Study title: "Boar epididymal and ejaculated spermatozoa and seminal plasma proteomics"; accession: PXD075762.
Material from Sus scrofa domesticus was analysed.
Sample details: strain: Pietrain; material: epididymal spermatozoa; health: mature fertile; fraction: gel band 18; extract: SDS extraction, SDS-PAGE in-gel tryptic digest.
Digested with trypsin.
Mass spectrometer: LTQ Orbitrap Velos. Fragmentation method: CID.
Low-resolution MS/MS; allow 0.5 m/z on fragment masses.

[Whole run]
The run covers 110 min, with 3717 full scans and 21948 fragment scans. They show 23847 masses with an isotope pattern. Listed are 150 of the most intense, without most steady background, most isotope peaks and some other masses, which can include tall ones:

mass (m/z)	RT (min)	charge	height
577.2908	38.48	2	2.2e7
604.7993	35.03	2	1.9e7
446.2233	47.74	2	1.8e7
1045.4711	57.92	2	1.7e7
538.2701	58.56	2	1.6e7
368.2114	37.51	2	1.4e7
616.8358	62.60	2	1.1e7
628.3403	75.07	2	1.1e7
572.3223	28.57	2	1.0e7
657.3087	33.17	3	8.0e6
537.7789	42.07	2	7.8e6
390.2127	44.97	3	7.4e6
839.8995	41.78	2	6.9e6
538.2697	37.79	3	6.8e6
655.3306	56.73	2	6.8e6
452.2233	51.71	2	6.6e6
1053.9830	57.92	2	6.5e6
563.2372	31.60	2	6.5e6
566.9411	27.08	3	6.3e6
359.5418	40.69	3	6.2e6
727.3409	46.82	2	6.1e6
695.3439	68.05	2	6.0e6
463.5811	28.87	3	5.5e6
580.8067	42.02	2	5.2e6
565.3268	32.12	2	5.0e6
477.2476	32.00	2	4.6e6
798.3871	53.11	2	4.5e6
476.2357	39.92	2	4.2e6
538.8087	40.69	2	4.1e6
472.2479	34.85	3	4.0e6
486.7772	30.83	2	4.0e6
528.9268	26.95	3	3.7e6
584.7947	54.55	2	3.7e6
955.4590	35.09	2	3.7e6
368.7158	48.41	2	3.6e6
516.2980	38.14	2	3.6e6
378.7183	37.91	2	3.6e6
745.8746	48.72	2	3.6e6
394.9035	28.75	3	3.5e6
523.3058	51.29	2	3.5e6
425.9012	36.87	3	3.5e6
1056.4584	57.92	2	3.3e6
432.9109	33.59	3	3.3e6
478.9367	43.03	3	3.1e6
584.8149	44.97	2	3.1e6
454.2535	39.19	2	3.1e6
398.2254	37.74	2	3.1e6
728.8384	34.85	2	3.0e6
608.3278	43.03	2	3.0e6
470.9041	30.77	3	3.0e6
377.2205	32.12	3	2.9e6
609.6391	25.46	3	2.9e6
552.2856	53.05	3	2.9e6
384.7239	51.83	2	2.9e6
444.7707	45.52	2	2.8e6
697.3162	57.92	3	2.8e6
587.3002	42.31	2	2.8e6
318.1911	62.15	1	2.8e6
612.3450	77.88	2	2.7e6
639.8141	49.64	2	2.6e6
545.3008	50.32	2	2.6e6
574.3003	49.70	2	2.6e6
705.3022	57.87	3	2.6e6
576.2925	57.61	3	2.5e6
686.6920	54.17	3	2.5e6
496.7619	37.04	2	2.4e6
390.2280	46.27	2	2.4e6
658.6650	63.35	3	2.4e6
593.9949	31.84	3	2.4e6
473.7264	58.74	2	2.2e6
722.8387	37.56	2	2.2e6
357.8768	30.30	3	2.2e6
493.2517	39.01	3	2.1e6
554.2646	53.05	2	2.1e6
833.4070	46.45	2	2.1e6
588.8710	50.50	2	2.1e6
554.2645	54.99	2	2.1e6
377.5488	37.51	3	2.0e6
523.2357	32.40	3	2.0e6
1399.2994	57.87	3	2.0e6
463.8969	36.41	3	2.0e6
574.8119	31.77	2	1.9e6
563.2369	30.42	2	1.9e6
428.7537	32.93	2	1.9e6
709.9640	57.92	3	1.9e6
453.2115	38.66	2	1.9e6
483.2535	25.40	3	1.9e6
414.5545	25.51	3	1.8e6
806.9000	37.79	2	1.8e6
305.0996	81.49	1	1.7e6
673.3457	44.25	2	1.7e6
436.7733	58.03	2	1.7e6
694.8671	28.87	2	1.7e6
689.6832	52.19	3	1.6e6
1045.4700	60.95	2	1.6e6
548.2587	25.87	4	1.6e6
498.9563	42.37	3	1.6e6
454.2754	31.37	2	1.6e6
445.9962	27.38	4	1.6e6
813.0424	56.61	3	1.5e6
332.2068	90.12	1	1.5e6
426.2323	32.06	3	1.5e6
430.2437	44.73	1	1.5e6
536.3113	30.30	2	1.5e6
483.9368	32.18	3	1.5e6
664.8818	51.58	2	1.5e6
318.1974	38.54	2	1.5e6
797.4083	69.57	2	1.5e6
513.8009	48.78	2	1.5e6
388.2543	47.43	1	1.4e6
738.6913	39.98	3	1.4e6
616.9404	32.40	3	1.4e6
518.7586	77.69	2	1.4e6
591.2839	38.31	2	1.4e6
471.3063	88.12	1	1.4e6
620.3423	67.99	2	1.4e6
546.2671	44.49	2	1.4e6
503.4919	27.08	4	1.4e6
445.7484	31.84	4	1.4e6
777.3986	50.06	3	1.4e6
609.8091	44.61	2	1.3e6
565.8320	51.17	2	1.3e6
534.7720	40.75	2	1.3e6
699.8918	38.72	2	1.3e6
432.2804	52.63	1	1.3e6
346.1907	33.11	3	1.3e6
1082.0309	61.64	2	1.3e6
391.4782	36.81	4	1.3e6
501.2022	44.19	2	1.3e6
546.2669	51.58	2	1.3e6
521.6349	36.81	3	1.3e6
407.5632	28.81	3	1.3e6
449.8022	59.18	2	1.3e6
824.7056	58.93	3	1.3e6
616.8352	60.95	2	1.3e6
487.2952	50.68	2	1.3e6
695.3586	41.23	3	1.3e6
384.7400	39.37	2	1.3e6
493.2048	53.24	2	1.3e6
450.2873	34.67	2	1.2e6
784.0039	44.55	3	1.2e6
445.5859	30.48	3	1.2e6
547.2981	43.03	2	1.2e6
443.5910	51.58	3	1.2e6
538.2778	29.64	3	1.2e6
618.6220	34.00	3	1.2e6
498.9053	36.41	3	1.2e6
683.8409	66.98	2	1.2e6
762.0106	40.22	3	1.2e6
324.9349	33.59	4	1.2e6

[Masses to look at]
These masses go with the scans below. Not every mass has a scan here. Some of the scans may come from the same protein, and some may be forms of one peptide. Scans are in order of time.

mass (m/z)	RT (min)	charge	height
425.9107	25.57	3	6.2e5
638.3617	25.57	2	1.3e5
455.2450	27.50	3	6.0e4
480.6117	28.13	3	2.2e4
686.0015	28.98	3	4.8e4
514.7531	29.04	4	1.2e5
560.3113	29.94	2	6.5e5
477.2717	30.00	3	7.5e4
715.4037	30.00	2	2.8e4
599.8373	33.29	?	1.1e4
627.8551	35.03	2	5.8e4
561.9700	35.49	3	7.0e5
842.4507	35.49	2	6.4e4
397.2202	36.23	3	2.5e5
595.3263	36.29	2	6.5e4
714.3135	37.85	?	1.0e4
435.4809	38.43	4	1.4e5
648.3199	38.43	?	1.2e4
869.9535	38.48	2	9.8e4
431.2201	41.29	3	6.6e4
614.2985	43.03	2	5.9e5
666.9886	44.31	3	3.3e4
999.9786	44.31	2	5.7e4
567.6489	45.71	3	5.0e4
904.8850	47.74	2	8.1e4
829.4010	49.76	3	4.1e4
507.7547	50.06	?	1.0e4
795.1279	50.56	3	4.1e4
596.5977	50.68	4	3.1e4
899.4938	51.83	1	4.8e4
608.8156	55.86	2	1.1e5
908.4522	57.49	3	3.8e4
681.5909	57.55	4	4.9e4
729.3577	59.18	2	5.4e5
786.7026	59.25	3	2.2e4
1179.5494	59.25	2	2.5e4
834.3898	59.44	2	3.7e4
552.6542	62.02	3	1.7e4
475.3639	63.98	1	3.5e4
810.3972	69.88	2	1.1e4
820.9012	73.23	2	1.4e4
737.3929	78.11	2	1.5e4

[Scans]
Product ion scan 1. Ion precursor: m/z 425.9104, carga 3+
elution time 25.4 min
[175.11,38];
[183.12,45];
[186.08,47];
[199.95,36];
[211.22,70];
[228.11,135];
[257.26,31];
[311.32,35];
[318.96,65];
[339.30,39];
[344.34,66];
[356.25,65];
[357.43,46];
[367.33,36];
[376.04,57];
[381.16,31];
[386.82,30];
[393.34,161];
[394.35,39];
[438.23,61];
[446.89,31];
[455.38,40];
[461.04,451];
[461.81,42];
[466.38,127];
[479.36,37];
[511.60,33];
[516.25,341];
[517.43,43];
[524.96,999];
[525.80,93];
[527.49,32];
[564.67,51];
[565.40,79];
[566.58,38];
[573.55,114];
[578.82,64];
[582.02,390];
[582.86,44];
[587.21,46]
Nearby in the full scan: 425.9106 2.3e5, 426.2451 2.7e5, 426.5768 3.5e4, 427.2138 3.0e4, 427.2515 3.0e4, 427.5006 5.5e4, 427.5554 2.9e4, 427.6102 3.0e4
Top candidate: LNQVANAVYKR (almost certain, 99%)
Fragment annotation: y1 at 175.11 | y3 at 466.38 | y4 at 565.40 | y8^2+ at 461.04 | y9^2+ at 524.96 | y10^2+ at 582.02 | b2 at 228.11 | b4 at 455.38 | y10-NH3^2+ at 573.55 | y4 isotope at 566.58

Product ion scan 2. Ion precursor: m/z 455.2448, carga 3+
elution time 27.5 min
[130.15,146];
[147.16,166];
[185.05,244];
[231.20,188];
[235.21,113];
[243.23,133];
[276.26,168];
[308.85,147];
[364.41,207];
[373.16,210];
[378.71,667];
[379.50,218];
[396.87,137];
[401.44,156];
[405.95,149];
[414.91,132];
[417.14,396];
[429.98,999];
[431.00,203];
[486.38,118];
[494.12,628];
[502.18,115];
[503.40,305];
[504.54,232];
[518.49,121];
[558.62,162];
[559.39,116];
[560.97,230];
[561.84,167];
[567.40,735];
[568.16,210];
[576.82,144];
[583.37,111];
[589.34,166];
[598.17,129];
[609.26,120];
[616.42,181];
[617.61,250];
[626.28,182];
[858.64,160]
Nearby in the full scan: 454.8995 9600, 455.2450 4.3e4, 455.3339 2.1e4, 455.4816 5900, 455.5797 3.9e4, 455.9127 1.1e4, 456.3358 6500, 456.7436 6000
Top candidate: DDFKGGKINLEK (almost certain, 99%)
Fragment annotation: y1 at 147.16 | y2 at 276.26 | y4 at 503.40 | y5 at 616.42 | y5^2+ at 308.85 | y7^2+ at 401.44 | y8 at 858.64 | y8^2+ at 429.98 | y9^2+ at 494.12 | y10^2+ at 567.40 | y10^3+ at 378.71 | y11^3+ at 417.14 | b2 at 231.20 | b11^2+ at 609.26 | y1-NH3 at 130.15 | y4-NH3 at 486.38 | y10-H2O^2+ at 558.62

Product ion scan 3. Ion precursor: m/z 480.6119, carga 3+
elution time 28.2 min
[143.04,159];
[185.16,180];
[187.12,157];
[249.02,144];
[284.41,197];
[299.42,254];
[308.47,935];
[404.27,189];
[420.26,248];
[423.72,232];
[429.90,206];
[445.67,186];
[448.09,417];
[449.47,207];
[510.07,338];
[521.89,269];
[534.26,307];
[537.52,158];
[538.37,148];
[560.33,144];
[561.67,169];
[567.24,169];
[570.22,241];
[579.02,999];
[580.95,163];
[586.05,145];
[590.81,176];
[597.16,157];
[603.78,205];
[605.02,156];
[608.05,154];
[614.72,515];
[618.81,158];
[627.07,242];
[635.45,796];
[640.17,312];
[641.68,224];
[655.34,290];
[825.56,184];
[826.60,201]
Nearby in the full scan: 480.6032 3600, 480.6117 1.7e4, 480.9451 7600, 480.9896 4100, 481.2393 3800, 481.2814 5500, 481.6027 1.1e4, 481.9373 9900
Top candidate: GIINAIKDPDAKGK (highly likely, 90%)
Fragment annotation: y6^2+ at 308.47 | y8^2+ at 429.90 | y10^2+ at 521.89 | y11^2+ at 579.02 | y12^2+ at 635.45 | b8 at 825.56 | b12^2+ at 618.81 | y2-NH3 at 187.12 | b8-H2O^2+ at 404.27 | a2 at 143.04

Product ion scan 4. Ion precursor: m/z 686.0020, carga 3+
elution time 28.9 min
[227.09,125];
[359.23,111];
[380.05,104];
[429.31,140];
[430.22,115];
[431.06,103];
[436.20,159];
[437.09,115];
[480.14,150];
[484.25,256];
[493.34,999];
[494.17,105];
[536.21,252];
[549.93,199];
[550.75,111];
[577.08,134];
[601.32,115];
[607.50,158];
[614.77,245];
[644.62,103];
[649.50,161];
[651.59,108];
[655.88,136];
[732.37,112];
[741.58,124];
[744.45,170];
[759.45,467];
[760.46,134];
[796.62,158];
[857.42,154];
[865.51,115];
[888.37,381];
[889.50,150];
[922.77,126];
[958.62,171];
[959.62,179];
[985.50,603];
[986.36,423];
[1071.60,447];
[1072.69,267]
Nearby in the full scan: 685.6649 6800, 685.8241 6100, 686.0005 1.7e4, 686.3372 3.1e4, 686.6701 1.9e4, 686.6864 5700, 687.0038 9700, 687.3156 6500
Top candidate: TLLHKYSDIPEGTEC(cam)HR (almost certain, 99%)
Fragment annotation: y4 at 601.32 | y6 at 759.45 | y7 at 888.37 | y8 at 985.50 | y8^2+ at 493.34 | y9^2+ at 549.93 | y10^2+ at 607.50 | y12^2+ at 732.37 | y13^2+ at 796.62 | b8 at 958.62 | b9 at 1071.60 | b9^2+ at 536.21 | b11^2+ at 649.50 | y6 isotope at 760.46 | y7 isotope at 889.50 | y8 isotope at 986.36 | b9 isotope at 1072.69

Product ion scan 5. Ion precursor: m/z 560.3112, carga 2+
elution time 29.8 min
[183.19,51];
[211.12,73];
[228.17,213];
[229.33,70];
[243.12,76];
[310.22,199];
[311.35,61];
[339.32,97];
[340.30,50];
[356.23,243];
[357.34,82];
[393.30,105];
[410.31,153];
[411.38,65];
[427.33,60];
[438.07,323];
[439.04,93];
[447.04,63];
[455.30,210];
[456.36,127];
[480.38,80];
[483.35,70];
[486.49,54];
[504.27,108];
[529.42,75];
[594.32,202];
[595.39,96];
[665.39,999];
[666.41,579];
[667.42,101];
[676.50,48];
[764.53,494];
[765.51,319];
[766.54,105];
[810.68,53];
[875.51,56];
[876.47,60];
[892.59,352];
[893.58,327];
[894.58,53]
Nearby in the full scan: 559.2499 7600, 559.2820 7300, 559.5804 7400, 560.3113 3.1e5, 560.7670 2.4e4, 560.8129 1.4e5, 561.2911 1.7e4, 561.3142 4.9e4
Relative to scan 1, the neutral mass is about 156.10 Da lighter. The peaks in common include that scan's b2 and b4. Shifted by that mass, divided by the ion's charge: scan 1's y3 to 310.22 (y2 here), y10^2+ to 504.27 (y9^2+ here).
Top candidate: LNQVANAVYK (almost certain, 99%)
Fragment annotation: y2 at 310.22 | y4 at 480.38 | y5 at 594.32 | y6 at 665.39 | y7 at 764.53 | y8 at 892.59 | y9^2+ at 504.27 | b2 at 228.17 | b3 at 356.23 | b4 at 455.30 | b8 at 810.68 | y8-NH3 at 875.51 | b2-NH3 at 211.12 | b3-NH3 at 339.32 | a4 at 427.33 | b3 isotope at 357.34 | y5 isotope at 595.39 | y7 isotope at 765.51

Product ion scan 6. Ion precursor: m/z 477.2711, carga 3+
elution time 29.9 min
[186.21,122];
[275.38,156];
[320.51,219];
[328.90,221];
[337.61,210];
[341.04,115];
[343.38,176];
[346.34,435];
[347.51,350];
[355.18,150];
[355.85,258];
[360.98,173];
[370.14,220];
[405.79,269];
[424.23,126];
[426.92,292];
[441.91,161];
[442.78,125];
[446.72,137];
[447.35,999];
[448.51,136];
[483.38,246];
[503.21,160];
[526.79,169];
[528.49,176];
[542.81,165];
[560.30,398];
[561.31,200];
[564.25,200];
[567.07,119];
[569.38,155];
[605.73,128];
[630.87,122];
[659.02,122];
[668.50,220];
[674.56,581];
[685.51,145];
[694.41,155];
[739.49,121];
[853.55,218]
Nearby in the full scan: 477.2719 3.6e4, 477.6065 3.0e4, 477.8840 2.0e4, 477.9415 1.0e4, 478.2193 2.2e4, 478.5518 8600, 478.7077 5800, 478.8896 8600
Top candidate: QIKSEVANLTAAGK (almost certain, 99%)
Fragment annotation: y3 at 275.38 | y4 at 346.34 | y5 at 447.35 | y6 at 560.30 | y7 at 674.56 | b6 at 685.51 | b6^2+ at 343.38 | b10^2+ at 542.81 | b6-NH3 at 668.50 | b8-H2O^2+ at 426.92 | b9-H2O^2+ at 483.38 | b5-NH3 or b11-H2O^2+ at 569.38 | y5 isotope at 448.51

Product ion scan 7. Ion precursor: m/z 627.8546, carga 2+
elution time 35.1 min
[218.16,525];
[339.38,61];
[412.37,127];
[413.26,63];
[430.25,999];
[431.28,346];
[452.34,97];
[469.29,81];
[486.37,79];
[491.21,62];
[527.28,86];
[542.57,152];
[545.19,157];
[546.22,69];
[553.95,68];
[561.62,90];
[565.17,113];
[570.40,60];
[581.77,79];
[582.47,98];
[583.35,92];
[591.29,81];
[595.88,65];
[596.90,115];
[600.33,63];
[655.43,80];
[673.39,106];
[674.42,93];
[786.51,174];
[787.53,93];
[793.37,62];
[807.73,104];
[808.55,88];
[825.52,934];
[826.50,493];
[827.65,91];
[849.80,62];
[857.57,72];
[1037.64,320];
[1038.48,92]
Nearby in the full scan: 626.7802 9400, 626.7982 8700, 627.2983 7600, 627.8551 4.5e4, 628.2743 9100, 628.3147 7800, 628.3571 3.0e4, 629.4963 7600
Top candidate: GIINAIKDPDAK (almost certain, 99%)
Fragment annotation: y2 at 218.16 | y4 at 430.25 | y5 at 545.19 | y6 at 673.39 | y7 at 786.51 | y8 at 857.57 | y9^2+ at 486.37 | b5 at 469.29 | b6 at 582.47 | b8 at 825.52 | b10 at 1037.64 | y5-H2O at 527.28 | y6-H2O at 655.43 | b5-NH3 at 452.34 | y4 isotope at 431.28 | y5 isotope at 546.22 | y7 isotope at 787.53 | b8 isotope at 826.50 | b10 isotope at 1038.48

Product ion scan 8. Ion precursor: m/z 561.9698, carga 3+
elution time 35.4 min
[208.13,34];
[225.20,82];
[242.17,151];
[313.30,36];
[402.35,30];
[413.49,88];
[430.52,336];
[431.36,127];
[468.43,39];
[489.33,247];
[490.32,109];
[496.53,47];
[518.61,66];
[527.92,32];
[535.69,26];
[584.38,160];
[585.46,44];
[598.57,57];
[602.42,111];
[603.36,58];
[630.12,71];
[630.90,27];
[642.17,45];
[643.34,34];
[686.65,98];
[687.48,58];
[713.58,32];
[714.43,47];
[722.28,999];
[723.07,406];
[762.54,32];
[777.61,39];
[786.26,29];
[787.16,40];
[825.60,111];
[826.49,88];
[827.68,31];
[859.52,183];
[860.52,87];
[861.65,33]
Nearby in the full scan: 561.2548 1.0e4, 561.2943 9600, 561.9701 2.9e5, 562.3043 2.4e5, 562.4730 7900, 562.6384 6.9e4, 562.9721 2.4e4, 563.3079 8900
Top candidate: LQALRQDPC(cam)ISVQR (almost certain, 99%)
Fragment annotation: y3 at 402.35 | y4 at 489.33 | y5 at 602.42 | y6 at 762.54 | y7 at 859.52 | y7^2+ at 430.52 | y11^2+ at 686.65 | y12^2+ at 722.28 | b2 at 242.17 | b3 at 313.30 | b7 at 825.60 | b7^2+ at 413.49 | b10^2+ at 598.57 | y5-H2O at 584.38 | b2-NH3 at 225.20 | y4 isotope at 490.32 | y5 isotope at 603.36 | y7 isotope at 860.52

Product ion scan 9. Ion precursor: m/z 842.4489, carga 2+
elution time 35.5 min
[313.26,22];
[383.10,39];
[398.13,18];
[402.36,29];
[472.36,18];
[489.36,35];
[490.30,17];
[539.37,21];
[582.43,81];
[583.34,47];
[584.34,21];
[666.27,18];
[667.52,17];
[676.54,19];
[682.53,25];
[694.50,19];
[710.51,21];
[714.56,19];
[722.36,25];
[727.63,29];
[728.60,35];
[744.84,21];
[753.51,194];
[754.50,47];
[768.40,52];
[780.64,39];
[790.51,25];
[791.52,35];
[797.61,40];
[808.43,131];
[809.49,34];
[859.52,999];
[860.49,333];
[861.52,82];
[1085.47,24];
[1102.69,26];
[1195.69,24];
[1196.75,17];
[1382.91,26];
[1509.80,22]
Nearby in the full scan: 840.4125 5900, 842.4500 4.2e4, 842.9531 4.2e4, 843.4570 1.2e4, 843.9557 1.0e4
Same neutral mass as scan 8, in a different charge state and at about the same time. Recurring here: scan 8's b3, y3, y4 and y7.
Top candidate: LQALRQDPC(cam)ISVQR (almost certain, 99%)
Fragment annotation: y3 at 402.36 | y4 at 489.36 | y7 at 859.52 | y9 at 1102.69 | b3 at 313.26 | b5 at 582.43 | b6 at 710.51 | b10 at 1195.69 | b13 at 1509.80 | y4-NH3 at 472.36 | y9-NH3 at 1085.47 | b7-NH3 at 808.43 | a6 at 682.53 | a7 at 797.61 | b7-NH3 isotope at 809.49 | y7 isotope at 860.49 | b10 isotope at 1196.75

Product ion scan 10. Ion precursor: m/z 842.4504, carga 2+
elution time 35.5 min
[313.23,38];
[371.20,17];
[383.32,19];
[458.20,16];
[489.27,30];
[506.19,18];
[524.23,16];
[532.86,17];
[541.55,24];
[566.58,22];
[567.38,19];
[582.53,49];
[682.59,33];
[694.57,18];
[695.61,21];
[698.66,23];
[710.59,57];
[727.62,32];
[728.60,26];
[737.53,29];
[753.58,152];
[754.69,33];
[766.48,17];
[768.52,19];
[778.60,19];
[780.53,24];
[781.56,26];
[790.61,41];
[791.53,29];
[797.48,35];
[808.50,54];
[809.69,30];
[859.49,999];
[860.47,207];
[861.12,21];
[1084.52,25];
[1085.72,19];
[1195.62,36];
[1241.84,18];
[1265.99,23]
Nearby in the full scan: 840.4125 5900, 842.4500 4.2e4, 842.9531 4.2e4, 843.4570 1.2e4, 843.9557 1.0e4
The same neutral mass as scan 8, at another charge and at about the same time. The peaks in common include scan 8's b3, y4 and y7.
Top candidate: LQALRQDPC(cam)ISVQR (highly likely, 90%)
Fragment annotation: y4 at 489.27 | y7 at 859.49 | b3 at 313.23 | b5 at 582.53 | b6 at 710.59 | b10 at 1195.62 | y9-H2O at 1084.52 | b7-NH3 at 808.50 | a7 at 797.48 | b7-NH3 isotope at 809.69 | y7 isotope at 860.47

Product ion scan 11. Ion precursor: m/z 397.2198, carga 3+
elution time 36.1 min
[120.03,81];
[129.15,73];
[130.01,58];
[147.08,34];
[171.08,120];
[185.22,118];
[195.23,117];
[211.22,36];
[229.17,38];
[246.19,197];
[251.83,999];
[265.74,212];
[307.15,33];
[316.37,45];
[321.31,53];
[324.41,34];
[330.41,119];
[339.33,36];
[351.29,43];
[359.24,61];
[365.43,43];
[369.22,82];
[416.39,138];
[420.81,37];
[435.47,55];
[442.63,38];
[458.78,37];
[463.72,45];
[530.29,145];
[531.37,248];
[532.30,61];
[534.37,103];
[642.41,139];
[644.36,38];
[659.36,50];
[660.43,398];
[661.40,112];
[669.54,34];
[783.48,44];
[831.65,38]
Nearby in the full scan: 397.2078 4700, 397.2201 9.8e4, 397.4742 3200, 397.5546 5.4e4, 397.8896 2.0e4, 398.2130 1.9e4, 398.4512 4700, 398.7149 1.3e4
Top candidate: DFPAVDSVLVK (almost certain, 98%)
Fragment annotation: y1 at 147.08 | y2 at 246.19 | y3 at 359.24 | y6 at 660.43 | b5 at 530.29 | b5^2+ at 265.74 | y1-H2O at 129.15 | y2-NH3 at 229.17 | y6-H2O at 642.41 | imm(F) at 120.03 | y6 isotope at 661.40

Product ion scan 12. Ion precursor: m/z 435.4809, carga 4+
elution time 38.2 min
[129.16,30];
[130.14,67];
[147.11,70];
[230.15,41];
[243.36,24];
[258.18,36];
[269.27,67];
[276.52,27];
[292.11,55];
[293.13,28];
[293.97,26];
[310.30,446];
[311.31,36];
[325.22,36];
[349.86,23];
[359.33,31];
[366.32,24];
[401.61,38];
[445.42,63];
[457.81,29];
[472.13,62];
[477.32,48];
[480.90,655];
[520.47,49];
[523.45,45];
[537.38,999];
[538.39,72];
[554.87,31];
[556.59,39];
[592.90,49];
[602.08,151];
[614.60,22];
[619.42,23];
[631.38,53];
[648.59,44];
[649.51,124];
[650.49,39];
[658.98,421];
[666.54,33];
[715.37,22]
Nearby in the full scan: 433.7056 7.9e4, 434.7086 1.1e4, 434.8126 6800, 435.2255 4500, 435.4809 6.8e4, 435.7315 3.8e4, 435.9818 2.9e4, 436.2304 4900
Top candidate: FKGKSPDEALENIYK (almost certain, 99%)
Fragment annotation: y1 at 147.11 | y2 at 310.30 | y4 at 537.38 | y5 at 666.54 | b8^2+ at 445.42 | b9^2+ at 480.90 | b11^2+ at 602.08 | b12^2+ at 658.98 | y1-H2O at 129.16 | y5-NH3 at 649.51 | b2-H2O at 258.18 | y4 isotope at 538.39 | y5-NH3 isotope at 650.49

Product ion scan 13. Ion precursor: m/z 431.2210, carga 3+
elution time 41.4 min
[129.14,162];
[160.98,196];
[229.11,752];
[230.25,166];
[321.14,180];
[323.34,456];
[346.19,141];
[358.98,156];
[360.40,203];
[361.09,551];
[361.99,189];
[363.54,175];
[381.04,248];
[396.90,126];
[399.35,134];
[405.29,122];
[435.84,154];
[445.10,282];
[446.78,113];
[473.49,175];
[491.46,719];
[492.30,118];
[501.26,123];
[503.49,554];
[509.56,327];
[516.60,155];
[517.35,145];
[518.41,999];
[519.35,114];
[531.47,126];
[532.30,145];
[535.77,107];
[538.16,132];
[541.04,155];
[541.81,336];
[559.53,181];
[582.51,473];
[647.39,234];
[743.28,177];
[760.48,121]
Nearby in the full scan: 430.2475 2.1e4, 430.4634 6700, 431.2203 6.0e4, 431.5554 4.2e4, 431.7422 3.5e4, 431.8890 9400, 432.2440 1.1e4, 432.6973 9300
Top candidate: C(pyrocam)IFKDNDRLK (more likely than not, 65%)
Fragment annotation: y4 at 531.47 | y5^2+ at 323.34 | y6 at 760.48 | y7^2+ at 445.10 | y8^2+ at 518.41 | y8^3+ at 346.19 | b4 at 532.30 | b5 at 647.39 | b8^2+ at 516.60 | y3-NH3 at 399.35 | a2 at 229.11 | y1-H2O or b2^2+ at 129.14 | y6^2+ or b6^2+ at 381.04 | b6-H2O or y6-NH3 at 743.28

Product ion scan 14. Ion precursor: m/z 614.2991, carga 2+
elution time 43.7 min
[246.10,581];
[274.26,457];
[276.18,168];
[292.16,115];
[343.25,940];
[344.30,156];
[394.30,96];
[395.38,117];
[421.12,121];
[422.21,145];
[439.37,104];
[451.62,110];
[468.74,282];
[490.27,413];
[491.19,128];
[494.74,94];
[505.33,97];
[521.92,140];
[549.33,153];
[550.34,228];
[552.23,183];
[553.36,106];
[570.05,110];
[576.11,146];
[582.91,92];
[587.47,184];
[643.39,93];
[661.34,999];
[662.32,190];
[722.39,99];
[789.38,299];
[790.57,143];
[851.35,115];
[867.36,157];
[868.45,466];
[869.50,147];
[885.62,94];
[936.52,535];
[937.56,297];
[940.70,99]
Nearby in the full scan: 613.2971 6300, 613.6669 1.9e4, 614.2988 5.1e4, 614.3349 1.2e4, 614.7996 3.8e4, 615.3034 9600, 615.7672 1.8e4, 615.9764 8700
Top candidate: QYFQGNFPAR (almost certain, 99%)
Fragment annotation: y2 at 246.10 | y3 at 343.25 | y4 at 490.27 | y6 at 661.34 | y7 at 789.38 | y7^2+ at 395.38 | y8 at 936.52 | y8^2+ at 468.74 | b2 at 292.16 | b2-H2O at 274.26 | b3-H2O at 421.12 | b3-NH3 at 422.21 | b4-H2O at 549.33 | b7-H2O at 867.36 | y9^2+ or b4-NH3 at 550.34 | y4 isotope at 491.19 | y6 isotope at 662.32 | y7 isotope at 790.57 | y8 isotope at 937.56

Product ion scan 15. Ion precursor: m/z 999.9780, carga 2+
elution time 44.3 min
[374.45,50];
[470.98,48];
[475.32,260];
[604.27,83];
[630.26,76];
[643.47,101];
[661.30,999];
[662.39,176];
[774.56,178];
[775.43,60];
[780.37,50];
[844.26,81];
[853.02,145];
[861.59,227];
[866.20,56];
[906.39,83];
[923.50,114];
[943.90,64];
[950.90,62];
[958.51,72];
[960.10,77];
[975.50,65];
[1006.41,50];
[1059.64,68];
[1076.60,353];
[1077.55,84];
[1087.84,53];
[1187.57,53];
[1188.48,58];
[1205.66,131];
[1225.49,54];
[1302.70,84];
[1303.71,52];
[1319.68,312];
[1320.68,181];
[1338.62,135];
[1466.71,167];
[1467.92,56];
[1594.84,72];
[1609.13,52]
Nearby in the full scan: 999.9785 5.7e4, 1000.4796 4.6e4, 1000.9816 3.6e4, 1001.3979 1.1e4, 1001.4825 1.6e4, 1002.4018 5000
Top candidate: LYQQFNETNSIGETQAR (almost certain, 99%)
Fragment annotation: y3 at 374.45 | y4 at 475.32 | y5 at 604.27 | y6 at 661.30 | y7 at 774.56 | y8 at 861.59 | y9 at 975.50 | y10 at 1076.60 | y11 at 1205.66 | y12 at 1319.68 | y13 at 1466.71 | y14 at 1594.84 | b7 at 923.50 | b10 at 1225.49 | b11 at 1338.62 | y9-NH3 at 958.51 | y10-NH3 at 1059.64 | y11-H2O at 1187.57 | y12-NH3 at 1302.70 | y15-H2O^2+ at 853.02 | b7-NH3 at 906.39 | b8-H2O at 1006.41 | y7 isotope at 775.43 | y10 isotope at 1077.55 | y12-NH3 isotope at 1303.71

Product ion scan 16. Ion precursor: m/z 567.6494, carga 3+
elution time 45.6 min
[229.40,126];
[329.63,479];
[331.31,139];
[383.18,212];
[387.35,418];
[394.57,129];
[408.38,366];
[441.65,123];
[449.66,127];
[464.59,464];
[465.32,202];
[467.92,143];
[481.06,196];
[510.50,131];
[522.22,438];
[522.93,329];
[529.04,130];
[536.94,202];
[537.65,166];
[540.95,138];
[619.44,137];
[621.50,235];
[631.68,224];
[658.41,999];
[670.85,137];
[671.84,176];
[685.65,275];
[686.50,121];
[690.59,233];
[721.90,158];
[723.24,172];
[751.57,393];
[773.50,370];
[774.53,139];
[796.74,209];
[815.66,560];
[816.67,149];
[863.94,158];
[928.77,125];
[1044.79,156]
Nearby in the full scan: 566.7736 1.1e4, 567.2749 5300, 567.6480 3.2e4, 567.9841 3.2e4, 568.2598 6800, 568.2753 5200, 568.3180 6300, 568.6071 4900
Top candidate: ATRYPLLIDPQTQGK (highly likely, 90%)
Fragment annotation: y6 at 658.41 | y7 at 773.50 | y7^2+ at 387.35 | y13^3+ at 510.50 | b7^2+ at 408.38 | b8 at 928.77 | b9^2+ at 522.22 | b12^2+ at 685.65 | y14^2+ or b7 at 815.66 | y7 isotope at 774.53

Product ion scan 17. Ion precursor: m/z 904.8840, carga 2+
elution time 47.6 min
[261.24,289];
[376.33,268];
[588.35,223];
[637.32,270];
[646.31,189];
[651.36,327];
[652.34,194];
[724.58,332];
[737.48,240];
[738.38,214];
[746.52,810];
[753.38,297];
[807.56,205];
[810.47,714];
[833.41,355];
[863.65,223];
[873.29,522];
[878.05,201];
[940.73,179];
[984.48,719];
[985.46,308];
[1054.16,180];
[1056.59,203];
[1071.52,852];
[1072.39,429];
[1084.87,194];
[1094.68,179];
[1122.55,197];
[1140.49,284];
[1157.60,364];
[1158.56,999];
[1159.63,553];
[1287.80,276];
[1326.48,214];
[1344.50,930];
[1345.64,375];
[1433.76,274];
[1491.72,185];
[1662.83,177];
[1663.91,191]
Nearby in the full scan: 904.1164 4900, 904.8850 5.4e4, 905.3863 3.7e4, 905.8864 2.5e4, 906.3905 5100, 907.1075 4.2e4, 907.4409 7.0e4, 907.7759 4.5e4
Top candidate: FAVFGESSSSGTEM(ox)N(deam)NK (about even, 50%); alternatively FAVFGESSSSGTEM(ox)NN(deam)K (about even, 45%)
Positional isomers that this scan does not fully resolve.
Fragment annotation (top candidate): y2 at 261.24 | y3 at 376.33 | y5 at 652.34 | y6 at 753.38 | y7 at 810.47 | y9 at 984.48 | y10 at 1071.52 | y11 at 1158.56 | y13 at 1344.50 | y14 at 1491.72 | y14^2+ at 746.52 | b6 at 651.36 | b11 at 1056.59 | b12 at 1157.60 | b14 at 1433.76 | b16 at 1662.83 | y11-H2O at 1140.49 | y14-H2O^2+ at 737.48 | b8-H2O at 807.56 | y9 isotope at 985.46 | y10 isotope at 1072.39 | y11 isotope at 1159.63 | y13 isotope at 1345.64 | b16 isotope at 1663.91

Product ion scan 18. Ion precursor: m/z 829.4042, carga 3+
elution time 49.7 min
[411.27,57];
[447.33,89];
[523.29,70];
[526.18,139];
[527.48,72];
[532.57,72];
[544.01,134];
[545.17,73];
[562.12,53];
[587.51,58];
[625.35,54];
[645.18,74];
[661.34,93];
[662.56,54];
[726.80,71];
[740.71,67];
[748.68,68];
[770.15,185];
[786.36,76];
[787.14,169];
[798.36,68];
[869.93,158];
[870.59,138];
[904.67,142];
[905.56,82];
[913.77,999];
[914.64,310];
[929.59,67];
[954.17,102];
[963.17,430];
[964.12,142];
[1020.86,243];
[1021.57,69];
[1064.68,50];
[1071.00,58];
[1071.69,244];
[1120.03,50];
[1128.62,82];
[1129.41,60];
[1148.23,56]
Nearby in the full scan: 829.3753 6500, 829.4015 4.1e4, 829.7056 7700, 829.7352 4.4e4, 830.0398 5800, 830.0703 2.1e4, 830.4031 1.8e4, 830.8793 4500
Top candidate: (ac)-STDTDVSLSSYDEDQGSKLIRK (almost certain, 99%)
Fragment annotation: y8 at 929.59 | y10^2+ at 587.51 | y11^2+ at 645.18 | y13^2+ at 770.15 | y15^2+ at 869.93 | y16^2+ at 913.77 | y17^2+ at 963.17 | y18^2+ at 1020.86 | y19^2+ at 1071.00 | y20^2+ at 1128.62 | b4 at 447.33 | b5 at 562.12 | b6 at 661.34 | y16-H2O^2+ at 904.67 | y17-H2O^2+ at 954.17

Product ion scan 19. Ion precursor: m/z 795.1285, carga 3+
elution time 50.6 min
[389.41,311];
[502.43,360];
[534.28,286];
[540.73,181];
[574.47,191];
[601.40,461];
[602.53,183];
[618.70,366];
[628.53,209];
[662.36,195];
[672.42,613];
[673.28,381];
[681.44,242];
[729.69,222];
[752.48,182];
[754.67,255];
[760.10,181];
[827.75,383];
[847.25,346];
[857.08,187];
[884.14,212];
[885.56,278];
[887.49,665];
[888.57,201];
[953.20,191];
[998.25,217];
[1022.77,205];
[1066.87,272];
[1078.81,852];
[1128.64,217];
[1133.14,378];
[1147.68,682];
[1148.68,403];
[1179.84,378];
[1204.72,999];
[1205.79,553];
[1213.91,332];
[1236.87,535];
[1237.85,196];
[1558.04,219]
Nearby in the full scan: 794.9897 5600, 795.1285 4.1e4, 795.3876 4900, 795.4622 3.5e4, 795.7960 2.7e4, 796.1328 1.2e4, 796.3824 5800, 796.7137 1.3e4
Top candidate: KVISTVKAPAAIGPYSQAVLVDR (almost certain, 99%)
Fragment annotation: y3 at 389.41 | y4 at 502.43 | y5 at 601.40 | y6 at 672.42 | y8 at 887.49 | y10 at 1147.68 | y10^2+ at 574.47 | y11 at 1204.72 | y21^2+ at 1078.81 | y22^2+ at 1128.64 | y22^3+ at 752.48 | b6 at 628.53 | b8 at 827.75 | b11 at 1066.87 | b11^2+ at 534.28 | b12 at 1179.84 | b13 at 1236.87 | b20^2+ at 998.25 | y5 isotope at 602.53 | y8 isotope at 888.57 | y10 isotope at 1148.68 | y11 isotope at 1205.79 | b13 isotope at 1237.85

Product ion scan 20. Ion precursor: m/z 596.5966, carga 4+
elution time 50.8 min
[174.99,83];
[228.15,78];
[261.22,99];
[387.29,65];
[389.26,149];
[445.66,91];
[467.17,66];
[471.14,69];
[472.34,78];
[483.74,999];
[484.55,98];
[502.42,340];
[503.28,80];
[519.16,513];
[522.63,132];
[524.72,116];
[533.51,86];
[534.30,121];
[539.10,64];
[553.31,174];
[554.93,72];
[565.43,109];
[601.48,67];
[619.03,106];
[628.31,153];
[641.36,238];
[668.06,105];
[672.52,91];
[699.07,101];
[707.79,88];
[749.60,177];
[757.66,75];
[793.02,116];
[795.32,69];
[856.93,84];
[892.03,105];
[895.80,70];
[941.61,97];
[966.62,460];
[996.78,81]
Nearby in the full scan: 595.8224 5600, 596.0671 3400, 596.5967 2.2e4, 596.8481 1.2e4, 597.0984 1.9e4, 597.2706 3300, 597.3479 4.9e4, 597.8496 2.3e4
Same neutral mass as scan 19, at another charge and at about the same time. Shared peaks include scan 19's b11^2+, y3, y4, y5 and y6.
Top candidate: KVISTVKAPAAIGPYSQAVLVDR (almost certain, 99%)
Fragment annotation: y1 at 174.99 | y3 at 389.26 | y4 at 502.42 | y5 at 601.48 | y6 at 672.52 | b2 at 228.15 | b11^2+ at 534.30 | b13^2+ at 619.03 | b14^3+ at 445.66 | b17^2+ at 856.93 | b18^2+ at 892.03 | b19^2+ at 941.61 | b21^3+ at 699.07 | b6 or b19^3+ at 628.31 | y4 isotope at 503.28

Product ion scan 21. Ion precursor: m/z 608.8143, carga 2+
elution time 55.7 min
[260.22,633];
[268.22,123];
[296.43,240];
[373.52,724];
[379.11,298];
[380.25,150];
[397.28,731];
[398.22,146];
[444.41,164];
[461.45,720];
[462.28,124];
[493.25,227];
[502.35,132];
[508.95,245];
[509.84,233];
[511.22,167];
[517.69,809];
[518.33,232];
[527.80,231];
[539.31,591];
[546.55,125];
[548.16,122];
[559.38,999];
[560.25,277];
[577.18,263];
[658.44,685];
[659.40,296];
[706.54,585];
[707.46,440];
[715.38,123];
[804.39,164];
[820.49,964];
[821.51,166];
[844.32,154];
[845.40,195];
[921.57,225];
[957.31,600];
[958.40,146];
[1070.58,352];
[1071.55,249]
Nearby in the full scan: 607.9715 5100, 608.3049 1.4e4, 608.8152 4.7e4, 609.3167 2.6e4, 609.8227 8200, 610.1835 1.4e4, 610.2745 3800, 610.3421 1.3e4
Top candidate: (pyro)-QALTNM(ox)GEILK (almost certain, 99%)
Fragment annotation: y2 at 260.22 | y3 at 373.52 | y4 at 502.35 | y5 at 559.38 | y6 at 706.54 | y7 at 820.49 | y8 at 921.57 | y8^2+ at 461.45 | y9^2+ at 517.69 | b4 at 397.28 | b5 at 511.22 | b6 at 658.44 | b7 at 715.38 | b8 at 844.32 | b10 at 1070.58 | y9-H2O^2+ at 508.95 | b5-H2O at 493.25 | a3 at 268.22 | b4 isotope at 398.22 | y5 isotope at 560.25 | b6 isotope at 659.40 | y7 isotope at 821.51 | b10 isotope at 1071.55

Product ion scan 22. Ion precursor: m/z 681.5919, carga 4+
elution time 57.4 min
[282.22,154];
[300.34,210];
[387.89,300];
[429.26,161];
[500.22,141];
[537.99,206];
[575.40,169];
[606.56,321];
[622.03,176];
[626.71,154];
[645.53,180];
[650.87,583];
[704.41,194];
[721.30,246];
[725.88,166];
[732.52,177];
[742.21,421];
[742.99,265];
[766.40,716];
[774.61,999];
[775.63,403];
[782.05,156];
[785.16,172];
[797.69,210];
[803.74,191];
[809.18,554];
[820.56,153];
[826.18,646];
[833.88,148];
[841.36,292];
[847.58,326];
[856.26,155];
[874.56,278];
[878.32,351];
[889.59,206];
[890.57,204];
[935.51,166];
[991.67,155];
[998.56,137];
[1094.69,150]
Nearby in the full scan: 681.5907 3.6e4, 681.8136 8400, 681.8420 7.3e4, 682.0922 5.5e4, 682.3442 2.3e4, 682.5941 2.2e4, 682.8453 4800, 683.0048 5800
Top candidate: SPDEALENIYKLM(ox)EGKDPATTGVTK (almost certain, 99%)
Fragment annotation: y6 at 606.56 | y8 at 774.61 | y8^2+ at 387.89 | y9 at 889.59 | y11^2+ at 537.99 | y14^2+ at 732.52 | y16^2+ at 878.32 | y18^2+ at 991.67 | y22^3+ at 809.18 | y23^3+ at 847.58 | b3 at 300.34 | b4 at 429.26 | b5 at 500.22 | b17^3+ at 650.87 | b3-H2O at 282.22 | y20^3+ or b7 at 742.21 | y8 isotope at 775.63

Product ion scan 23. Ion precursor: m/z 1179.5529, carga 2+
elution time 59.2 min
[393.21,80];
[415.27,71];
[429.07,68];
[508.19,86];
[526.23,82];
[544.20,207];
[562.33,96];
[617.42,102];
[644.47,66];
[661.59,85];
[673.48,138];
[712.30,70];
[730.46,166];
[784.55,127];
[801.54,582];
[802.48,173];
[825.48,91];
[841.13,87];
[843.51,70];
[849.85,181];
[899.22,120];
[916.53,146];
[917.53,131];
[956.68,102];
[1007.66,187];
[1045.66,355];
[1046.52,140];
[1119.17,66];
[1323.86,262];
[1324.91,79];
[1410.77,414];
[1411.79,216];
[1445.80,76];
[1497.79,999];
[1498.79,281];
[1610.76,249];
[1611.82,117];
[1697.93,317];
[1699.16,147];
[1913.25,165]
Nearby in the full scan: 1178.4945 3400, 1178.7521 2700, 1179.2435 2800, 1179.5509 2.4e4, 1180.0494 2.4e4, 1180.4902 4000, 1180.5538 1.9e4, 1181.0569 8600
Relative to scan 18, this peptide measures about 128.10 Da lighter. Shared peaks include that scan's b5. Shifted by that mass, divided by the ion's charge: that scan's y8 to 801.54 (y7 here), y16^2+ to 849.85 (y15^2+ here), y17^2+ to 899.22 (y16^2+ here), y18^2+ to 956.68 (y17^2+ here).
Top candidate: (ac)-STDTDVSLSSYDEDQGSKLIR (almost certain, 99%)
Fragment annotation: y6 at 673.48 | y7 at 801.54 | y8 at 916.53 | y9 at 1045.66 | y11 at 1323.86 | y12 at 1410.77 | y13 at 1497.79 | y14 at 1610.76 | y15 at 1697.93 | y15^2+ at 849.85 | y16^2+ at 899.22 | y17^2+ at 956.68 | b5 at 562.33 | y7-NH3 at 784.55 | b4-H2O at 429.07 | b5-H2O at 544.20 | b7-H2O at 730.46 | b8-H2O at 843.51 | y7 isotope at 802.48 | y9 isotope at 1046.52 | y11 isotope at 1324.91 | y12 isotope at 1411.79 | y13 isotope at 1498.79 | y14 isotope at 1611.82

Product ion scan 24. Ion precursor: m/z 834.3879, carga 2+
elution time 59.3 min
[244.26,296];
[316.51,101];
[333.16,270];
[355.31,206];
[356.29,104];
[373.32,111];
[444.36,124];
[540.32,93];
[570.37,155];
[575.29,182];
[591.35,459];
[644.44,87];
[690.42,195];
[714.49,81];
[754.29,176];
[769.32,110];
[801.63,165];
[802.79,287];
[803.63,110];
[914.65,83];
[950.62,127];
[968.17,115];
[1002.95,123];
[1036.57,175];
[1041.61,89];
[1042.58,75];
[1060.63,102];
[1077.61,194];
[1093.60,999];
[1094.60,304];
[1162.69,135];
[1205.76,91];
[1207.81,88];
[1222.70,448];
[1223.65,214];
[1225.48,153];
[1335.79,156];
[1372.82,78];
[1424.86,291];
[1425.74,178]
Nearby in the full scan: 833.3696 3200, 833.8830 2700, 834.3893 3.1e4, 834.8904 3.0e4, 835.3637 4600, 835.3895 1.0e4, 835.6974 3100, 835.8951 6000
Top candidate: M(ox)GQLEGW(diox)QVFAEPK (highly likely, 90%)
Fragment annotation: y2 at 244.26 | y3 at 373.32 | y4 at 444.36 | y5 at 591.35 | y6 at 690.42 | y8 at 1036.57 | y9 at 1093.60 | y10 at 1222.70 | y11 at 1335.79 | b3 at 333.16 | b5 at 575.29 | b9 at 1077.61 | y3-H2O at 355.31 | y9 isotope at 1094.60 | y10 isotope at 1223.65

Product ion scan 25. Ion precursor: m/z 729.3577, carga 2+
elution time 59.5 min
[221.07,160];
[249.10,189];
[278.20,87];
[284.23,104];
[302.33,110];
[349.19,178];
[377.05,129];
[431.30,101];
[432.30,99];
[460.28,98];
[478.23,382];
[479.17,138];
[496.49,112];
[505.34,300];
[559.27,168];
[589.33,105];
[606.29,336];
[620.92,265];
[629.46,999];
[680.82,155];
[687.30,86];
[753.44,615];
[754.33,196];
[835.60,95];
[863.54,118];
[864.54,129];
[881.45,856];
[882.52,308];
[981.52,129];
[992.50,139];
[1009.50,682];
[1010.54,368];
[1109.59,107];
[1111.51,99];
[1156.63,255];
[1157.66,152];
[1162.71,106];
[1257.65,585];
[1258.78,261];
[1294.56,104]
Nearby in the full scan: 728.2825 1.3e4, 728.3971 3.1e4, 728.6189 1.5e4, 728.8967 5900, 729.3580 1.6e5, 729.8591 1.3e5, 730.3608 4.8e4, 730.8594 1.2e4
Top candidate: TVTFQQFQEAMK (almost certain, 99%)
Fragment annotation: y2 at 278.20 | y3 at 349.19 | y4 at 478.23 | y5 at 606.29 | y6 at 753.44 | y7 at 881.45 | y8 at 1009.50 | y8^2+ at 505.34 | y9 at 1156.63 | y10 at 1257.65 | y10^2+ at 629.46 | b3 at 302.33 | b9 at 1109.59 | y4-H2O at 460.28 | y5-NH3 at 589.33 | y8-NH3 at 992.50 | y8-H2O^2+ at 496.49 | b3-H2O at 284.23 | b4-H2O at 431.30 | b5-H2O at 559.27 | b6-H2O at 687.30 | b11-NH3 at 1294.56 | y4 isotope at 479.17 | y6 isotope at 754.33 | y7 isotope at 882.52 | y8 isotope at 1010.54 | y9 isotope at 1157.66 | y10 isotope at 1258.78

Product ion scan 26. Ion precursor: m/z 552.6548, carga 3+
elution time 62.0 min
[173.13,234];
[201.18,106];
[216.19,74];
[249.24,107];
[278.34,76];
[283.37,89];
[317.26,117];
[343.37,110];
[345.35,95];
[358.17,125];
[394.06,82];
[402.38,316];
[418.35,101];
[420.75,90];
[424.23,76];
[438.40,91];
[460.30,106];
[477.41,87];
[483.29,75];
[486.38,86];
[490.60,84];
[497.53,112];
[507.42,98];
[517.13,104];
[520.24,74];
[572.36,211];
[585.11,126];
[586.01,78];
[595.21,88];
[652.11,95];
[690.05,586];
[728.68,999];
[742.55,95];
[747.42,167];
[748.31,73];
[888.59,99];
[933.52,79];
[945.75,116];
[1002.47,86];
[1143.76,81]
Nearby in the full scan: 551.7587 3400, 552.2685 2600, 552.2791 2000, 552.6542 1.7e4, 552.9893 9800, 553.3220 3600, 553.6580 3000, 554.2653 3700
Top candidate: none found

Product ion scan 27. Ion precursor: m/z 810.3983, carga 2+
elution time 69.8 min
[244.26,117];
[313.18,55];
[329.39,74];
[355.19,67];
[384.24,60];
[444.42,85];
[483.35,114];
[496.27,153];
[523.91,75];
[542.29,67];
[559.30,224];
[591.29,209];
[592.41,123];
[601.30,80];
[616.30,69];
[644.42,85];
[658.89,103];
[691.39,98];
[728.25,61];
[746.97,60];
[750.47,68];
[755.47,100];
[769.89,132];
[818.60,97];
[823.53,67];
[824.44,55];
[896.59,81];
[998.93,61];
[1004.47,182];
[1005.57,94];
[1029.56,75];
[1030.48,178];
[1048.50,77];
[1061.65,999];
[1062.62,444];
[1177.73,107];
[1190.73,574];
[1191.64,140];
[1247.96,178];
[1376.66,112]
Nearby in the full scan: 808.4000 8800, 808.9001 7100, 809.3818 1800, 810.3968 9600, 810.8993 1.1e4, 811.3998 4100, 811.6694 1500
Compared with scan 24, the neutral mass is about 47.98 Da lighter. Shared peaks include that scan's y2, y4 and y5. Moved by the same mass: scan 24's b9 to 1029.56.
Top candidate: MGQLEGWQVFAEPK (almost certain, 99%)
Fragment annotation: y2 at 244.26 | y4 at 444.42 | y5 at 591.29 | y7 at 818.60 | y8 at 1004.47 | y9 at 1061.65 | y10 at 1190.73 | b5 at 559.30 | b6 at 616.30 | b9 at 1029.56 | b12 at 1376.66 | y3-H2O at 355.19 | b5-NH3 at 542.29 | y8 isotope at 1005.57 | y9 isotope at 1062.62 | y10 isotope at 1191.64

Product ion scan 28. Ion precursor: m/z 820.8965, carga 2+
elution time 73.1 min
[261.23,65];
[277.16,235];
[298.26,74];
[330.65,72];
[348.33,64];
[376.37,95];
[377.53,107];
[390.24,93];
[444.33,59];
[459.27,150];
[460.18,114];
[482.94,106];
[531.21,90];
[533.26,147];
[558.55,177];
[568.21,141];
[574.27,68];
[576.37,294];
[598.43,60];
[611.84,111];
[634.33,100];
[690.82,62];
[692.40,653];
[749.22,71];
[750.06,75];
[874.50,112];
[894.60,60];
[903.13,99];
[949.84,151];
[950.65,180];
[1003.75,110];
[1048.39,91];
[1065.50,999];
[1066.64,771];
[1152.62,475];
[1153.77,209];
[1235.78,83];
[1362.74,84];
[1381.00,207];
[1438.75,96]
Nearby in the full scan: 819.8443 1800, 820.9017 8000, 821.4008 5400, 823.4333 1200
Top candidate: LFEVSPFEPW(diox)TTR (highly likely, 85%)
Fragment annotation: y3 at 377.53 | y5 at 692.40 | y8 at 1065.50 | y8^2+ at 533.26 | y9 at 1152.62 | y11 at 1381.00 | y11^2+ at 690.82 | b2 at 261.23 | b3 at 390.24 | b5 at 576.37 | y7-H2O at 950.65 | y11-H2O at 1362.74 | b5-H2O at 558.55 | a12 at 1438.75 | y8 isotope at 1066.64 | y9 isotope at 1153.77

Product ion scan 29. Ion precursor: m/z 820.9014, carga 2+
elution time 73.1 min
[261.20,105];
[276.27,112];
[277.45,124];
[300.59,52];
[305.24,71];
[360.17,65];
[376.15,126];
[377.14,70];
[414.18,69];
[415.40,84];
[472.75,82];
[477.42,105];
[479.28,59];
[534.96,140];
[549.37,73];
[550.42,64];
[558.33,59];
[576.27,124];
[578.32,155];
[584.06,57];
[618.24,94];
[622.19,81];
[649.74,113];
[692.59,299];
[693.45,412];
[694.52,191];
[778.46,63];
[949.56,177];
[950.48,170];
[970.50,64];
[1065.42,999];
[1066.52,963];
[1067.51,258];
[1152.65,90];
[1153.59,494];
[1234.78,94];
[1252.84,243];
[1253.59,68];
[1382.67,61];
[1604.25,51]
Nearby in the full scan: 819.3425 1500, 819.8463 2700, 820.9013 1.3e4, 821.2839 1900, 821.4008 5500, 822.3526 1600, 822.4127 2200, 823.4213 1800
Same precursor as scan 28 and at about the same time. Shared peaks include scan 28's b2, b5, y5, y8 and y9.
Top candidate: LFEVSPFEPW(diox)TTR (highly likely, 90%)
Fragment annotation: y2 at 276.27 | y5 at 692.59 | y8 at 1065.42 | y9 at 1152.65 | b2 at 261.20 | b5 at 576.27 | b8 at 949.56 | y3-NH3 at 360.17 | y4-NH3 at 578.32 | b5-H2O at 558.33

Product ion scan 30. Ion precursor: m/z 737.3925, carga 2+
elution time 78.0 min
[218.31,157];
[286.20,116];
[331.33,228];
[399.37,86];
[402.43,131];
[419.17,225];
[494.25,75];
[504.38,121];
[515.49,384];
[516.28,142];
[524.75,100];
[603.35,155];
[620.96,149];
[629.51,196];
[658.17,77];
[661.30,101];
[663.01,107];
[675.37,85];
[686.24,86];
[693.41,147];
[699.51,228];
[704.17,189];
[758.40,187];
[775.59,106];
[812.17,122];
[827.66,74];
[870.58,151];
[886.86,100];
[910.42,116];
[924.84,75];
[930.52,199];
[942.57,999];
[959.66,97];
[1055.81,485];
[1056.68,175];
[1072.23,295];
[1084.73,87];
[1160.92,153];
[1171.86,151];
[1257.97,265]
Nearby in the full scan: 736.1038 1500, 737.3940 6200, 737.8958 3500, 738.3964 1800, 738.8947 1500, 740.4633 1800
Top candidate: DTSDINELALALAK (almost certain, 99%)
Fragment annotation: y2 at 218.31 | y3 at 331.33 | y4 at 402.43 | y5 at 515.49 | y7 at 699.51 | y9 at 942.57 | y10 at 1055.81 | y12 at 1257.97 | b4 at 419.17 | b7 at 775.59 | b9 at 959.66 | y9-H2O at 924.84 | b3-H2O at 286.20 | b7-NH3 at 758.40 | b8-H2O at 870.58 | a5 at 504.38 | y12^2+ or b6-NH3 at 629.51 | y10 isotope at 1056.68

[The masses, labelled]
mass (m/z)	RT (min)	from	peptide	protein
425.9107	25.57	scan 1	LNQVANAVYKR	Izumo sperm-egg fusion protein 4 (A0A4X1VNQ0)
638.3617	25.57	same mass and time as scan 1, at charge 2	LNQVANAVYKR	Izumo sperm-egg fusion protein 4 (A0A4X1VNQ0)
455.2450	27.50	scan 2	DDFKGGKINLEK	PLCZ
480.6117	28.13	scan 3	GIINAIKDPDAKGK	NDUFA9
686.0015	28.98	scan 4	TLLHKYSDIPEGTEC(cam)HR	NDUFA11
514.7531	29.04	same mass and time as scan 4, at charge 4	TLLHKYSDIPEGTEC(cam)HR	NDUFA11
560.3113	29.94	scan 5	LNQVANAVYK	Izumo sperm-egg fusion protein 4 (A0A4X1VNQ0)
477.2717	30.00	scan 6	QIKSEVANLTAAGK	ATP5C1
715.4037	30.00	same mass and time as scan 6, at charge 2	QIKSEVANLTAAGK	ATP5C1
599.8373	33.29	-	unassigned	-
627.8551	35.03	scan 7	GIINAIKDPDAK	NDUFA9
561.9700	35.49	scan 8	LQALRQDPC(cam)ISVQR	MROH2B
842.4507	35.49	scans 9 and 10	LQALRQDPC(cam)ISVQR	MROH2B
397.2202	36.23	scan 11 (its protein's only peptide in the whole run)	DFPAVDSVLVK	E3 ubiquitin-protein ligase HECTD3 (A0A480KV74) (rests on one peptide)
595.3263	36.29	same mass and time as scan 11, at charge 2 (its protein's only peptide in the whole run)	DFPAVDSVLVK	E3 ubiquitin-protein ligase HECTD3 (A0A480KV74) (rests on one peptide)
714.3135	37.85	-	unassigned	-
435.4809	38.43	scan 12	FKGKSPDEALENIYK	TPPP2
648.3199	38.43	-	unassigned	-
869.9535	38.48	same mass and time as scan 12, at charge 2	FKGKSPDEALENIYK	TPPP2
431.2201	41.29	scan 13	C(pyrocam)IFKDNDRLK (uncertain)	PLCZ, if the peptide is right
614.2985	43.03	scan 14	QYFQGNFPAR	RIDA
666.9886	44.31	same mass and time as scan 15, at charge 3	LYQQFNETNSIGETQAR	PLCZ
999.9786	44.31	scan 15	LYQQFNETNSIGETQAR	PLCZ
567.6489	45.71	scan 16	ATRYPLLIDPQTQGK	AAA+ ATPase domain-containing protein (A0A8D1PY09)
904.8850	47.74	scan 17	FAVFGESSSSGTEM(ox)N(deam)NK (site uncertain)	TPPP2
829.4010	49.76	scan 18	(ac)-STDTDVSLSSYDEDQGSKLIRK	HIGD1A
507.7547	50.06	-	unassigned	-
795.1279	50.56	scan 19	KVISTVKAPAAIGPYSQAVLVDR	RIDA
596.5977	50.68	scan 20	KVISTVKAPAAIGPYSQAVLVDR	RIDA
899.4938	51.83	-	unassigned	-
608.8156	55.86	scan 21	(pyro)-QALTNM(ox)GEILK	RIDA
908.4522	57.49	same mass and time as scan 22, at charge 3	SPDEALENIYKLM(ox)EGKDPATTGVTK	TPPP2
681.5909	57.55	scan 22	SPDEALENIYKLM(ox)EGKDPATTGVTK	TPPP2
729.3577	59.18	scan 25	TVTFQQFQEAMK	TPPP2
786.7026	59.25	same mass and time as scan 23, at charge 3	(ac)-STDTDVSLSSYDEDQGSKLIR	HIGD1A
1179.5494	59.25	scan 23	(ac)-STDTDVSLSSYDEDQGSKLIR	HIGD1A
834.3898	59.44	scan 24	M(ox)GQLEGW(diox)QVFAEPK	NDUFA11
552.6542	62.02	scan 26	unassigned	-
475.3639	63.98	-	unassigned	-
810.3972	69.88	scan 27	MGQLEGWQVFAEPK	NDUFA11
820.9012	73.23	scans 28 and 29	LFEVSPFEPW(diox)TTR	NDUFA9
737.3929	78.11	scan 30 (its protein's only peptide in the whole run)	DTSDINELALALAK	AKAP14 (rests on one peptide)

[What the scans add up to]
- Scans 1 and 5: 2 peptides of Izumo sperm-egg fusion protein 4 (A0A4X1VNQ0). These scans cover residues 200-210 of its 342 residues.
- Scans 2 and 15: 2 peptides of 1-phosphatidylinositol 4,5-bisphosphate phosphodiesterase zeta-1 (PLCZ, Q7YRU3). These scans cover residues 12-23 and 395-411 of its 636 residues. Scan 13 may belong here too.
- Scans 3, 7, 28 and 29: 3 peptides of NADH dehydrogenase [ubiquinone] 1 alpha subcomplex subunit 9, mitochondrial (NDUFA9, A0A287AE88). These scans cover residues 248-261 and 304-316 of its 407 residues.
- Scans 4, 24 and 27: 2 peptides of NADH dehydrogenase [ubiquinone] 1 alpha subcomplex subunit 11 (NDUFA11, A0A8D1UWC0). These scans cover residues 4-20 and 127-140 of its 141 residues.
- Scans 12, 17, 22 and 25: 4 peptides of Tubulin polymerization promoting protein family member 2 (TPPP2, A0A8D0QLY7). These scans cover residues 12-28, 64-75 and 82-110 of its 171 residues.
- Scans 14, 19, 20 and 21: 3 peptides of 2-iminobutanoate/2-iminopropanoate deaminase (RIDA, A0A8D0NPR8). These scans cover residues 7-29, 57-67 and 98-107 of its 137 residues.
- Scans 18 and 23: 2 peptides of HIG1 hypoxia inducible domain family member 1A (HIGD1A, A0A8D0W5D7). These scans cover residues 2-23 of its 93 residues.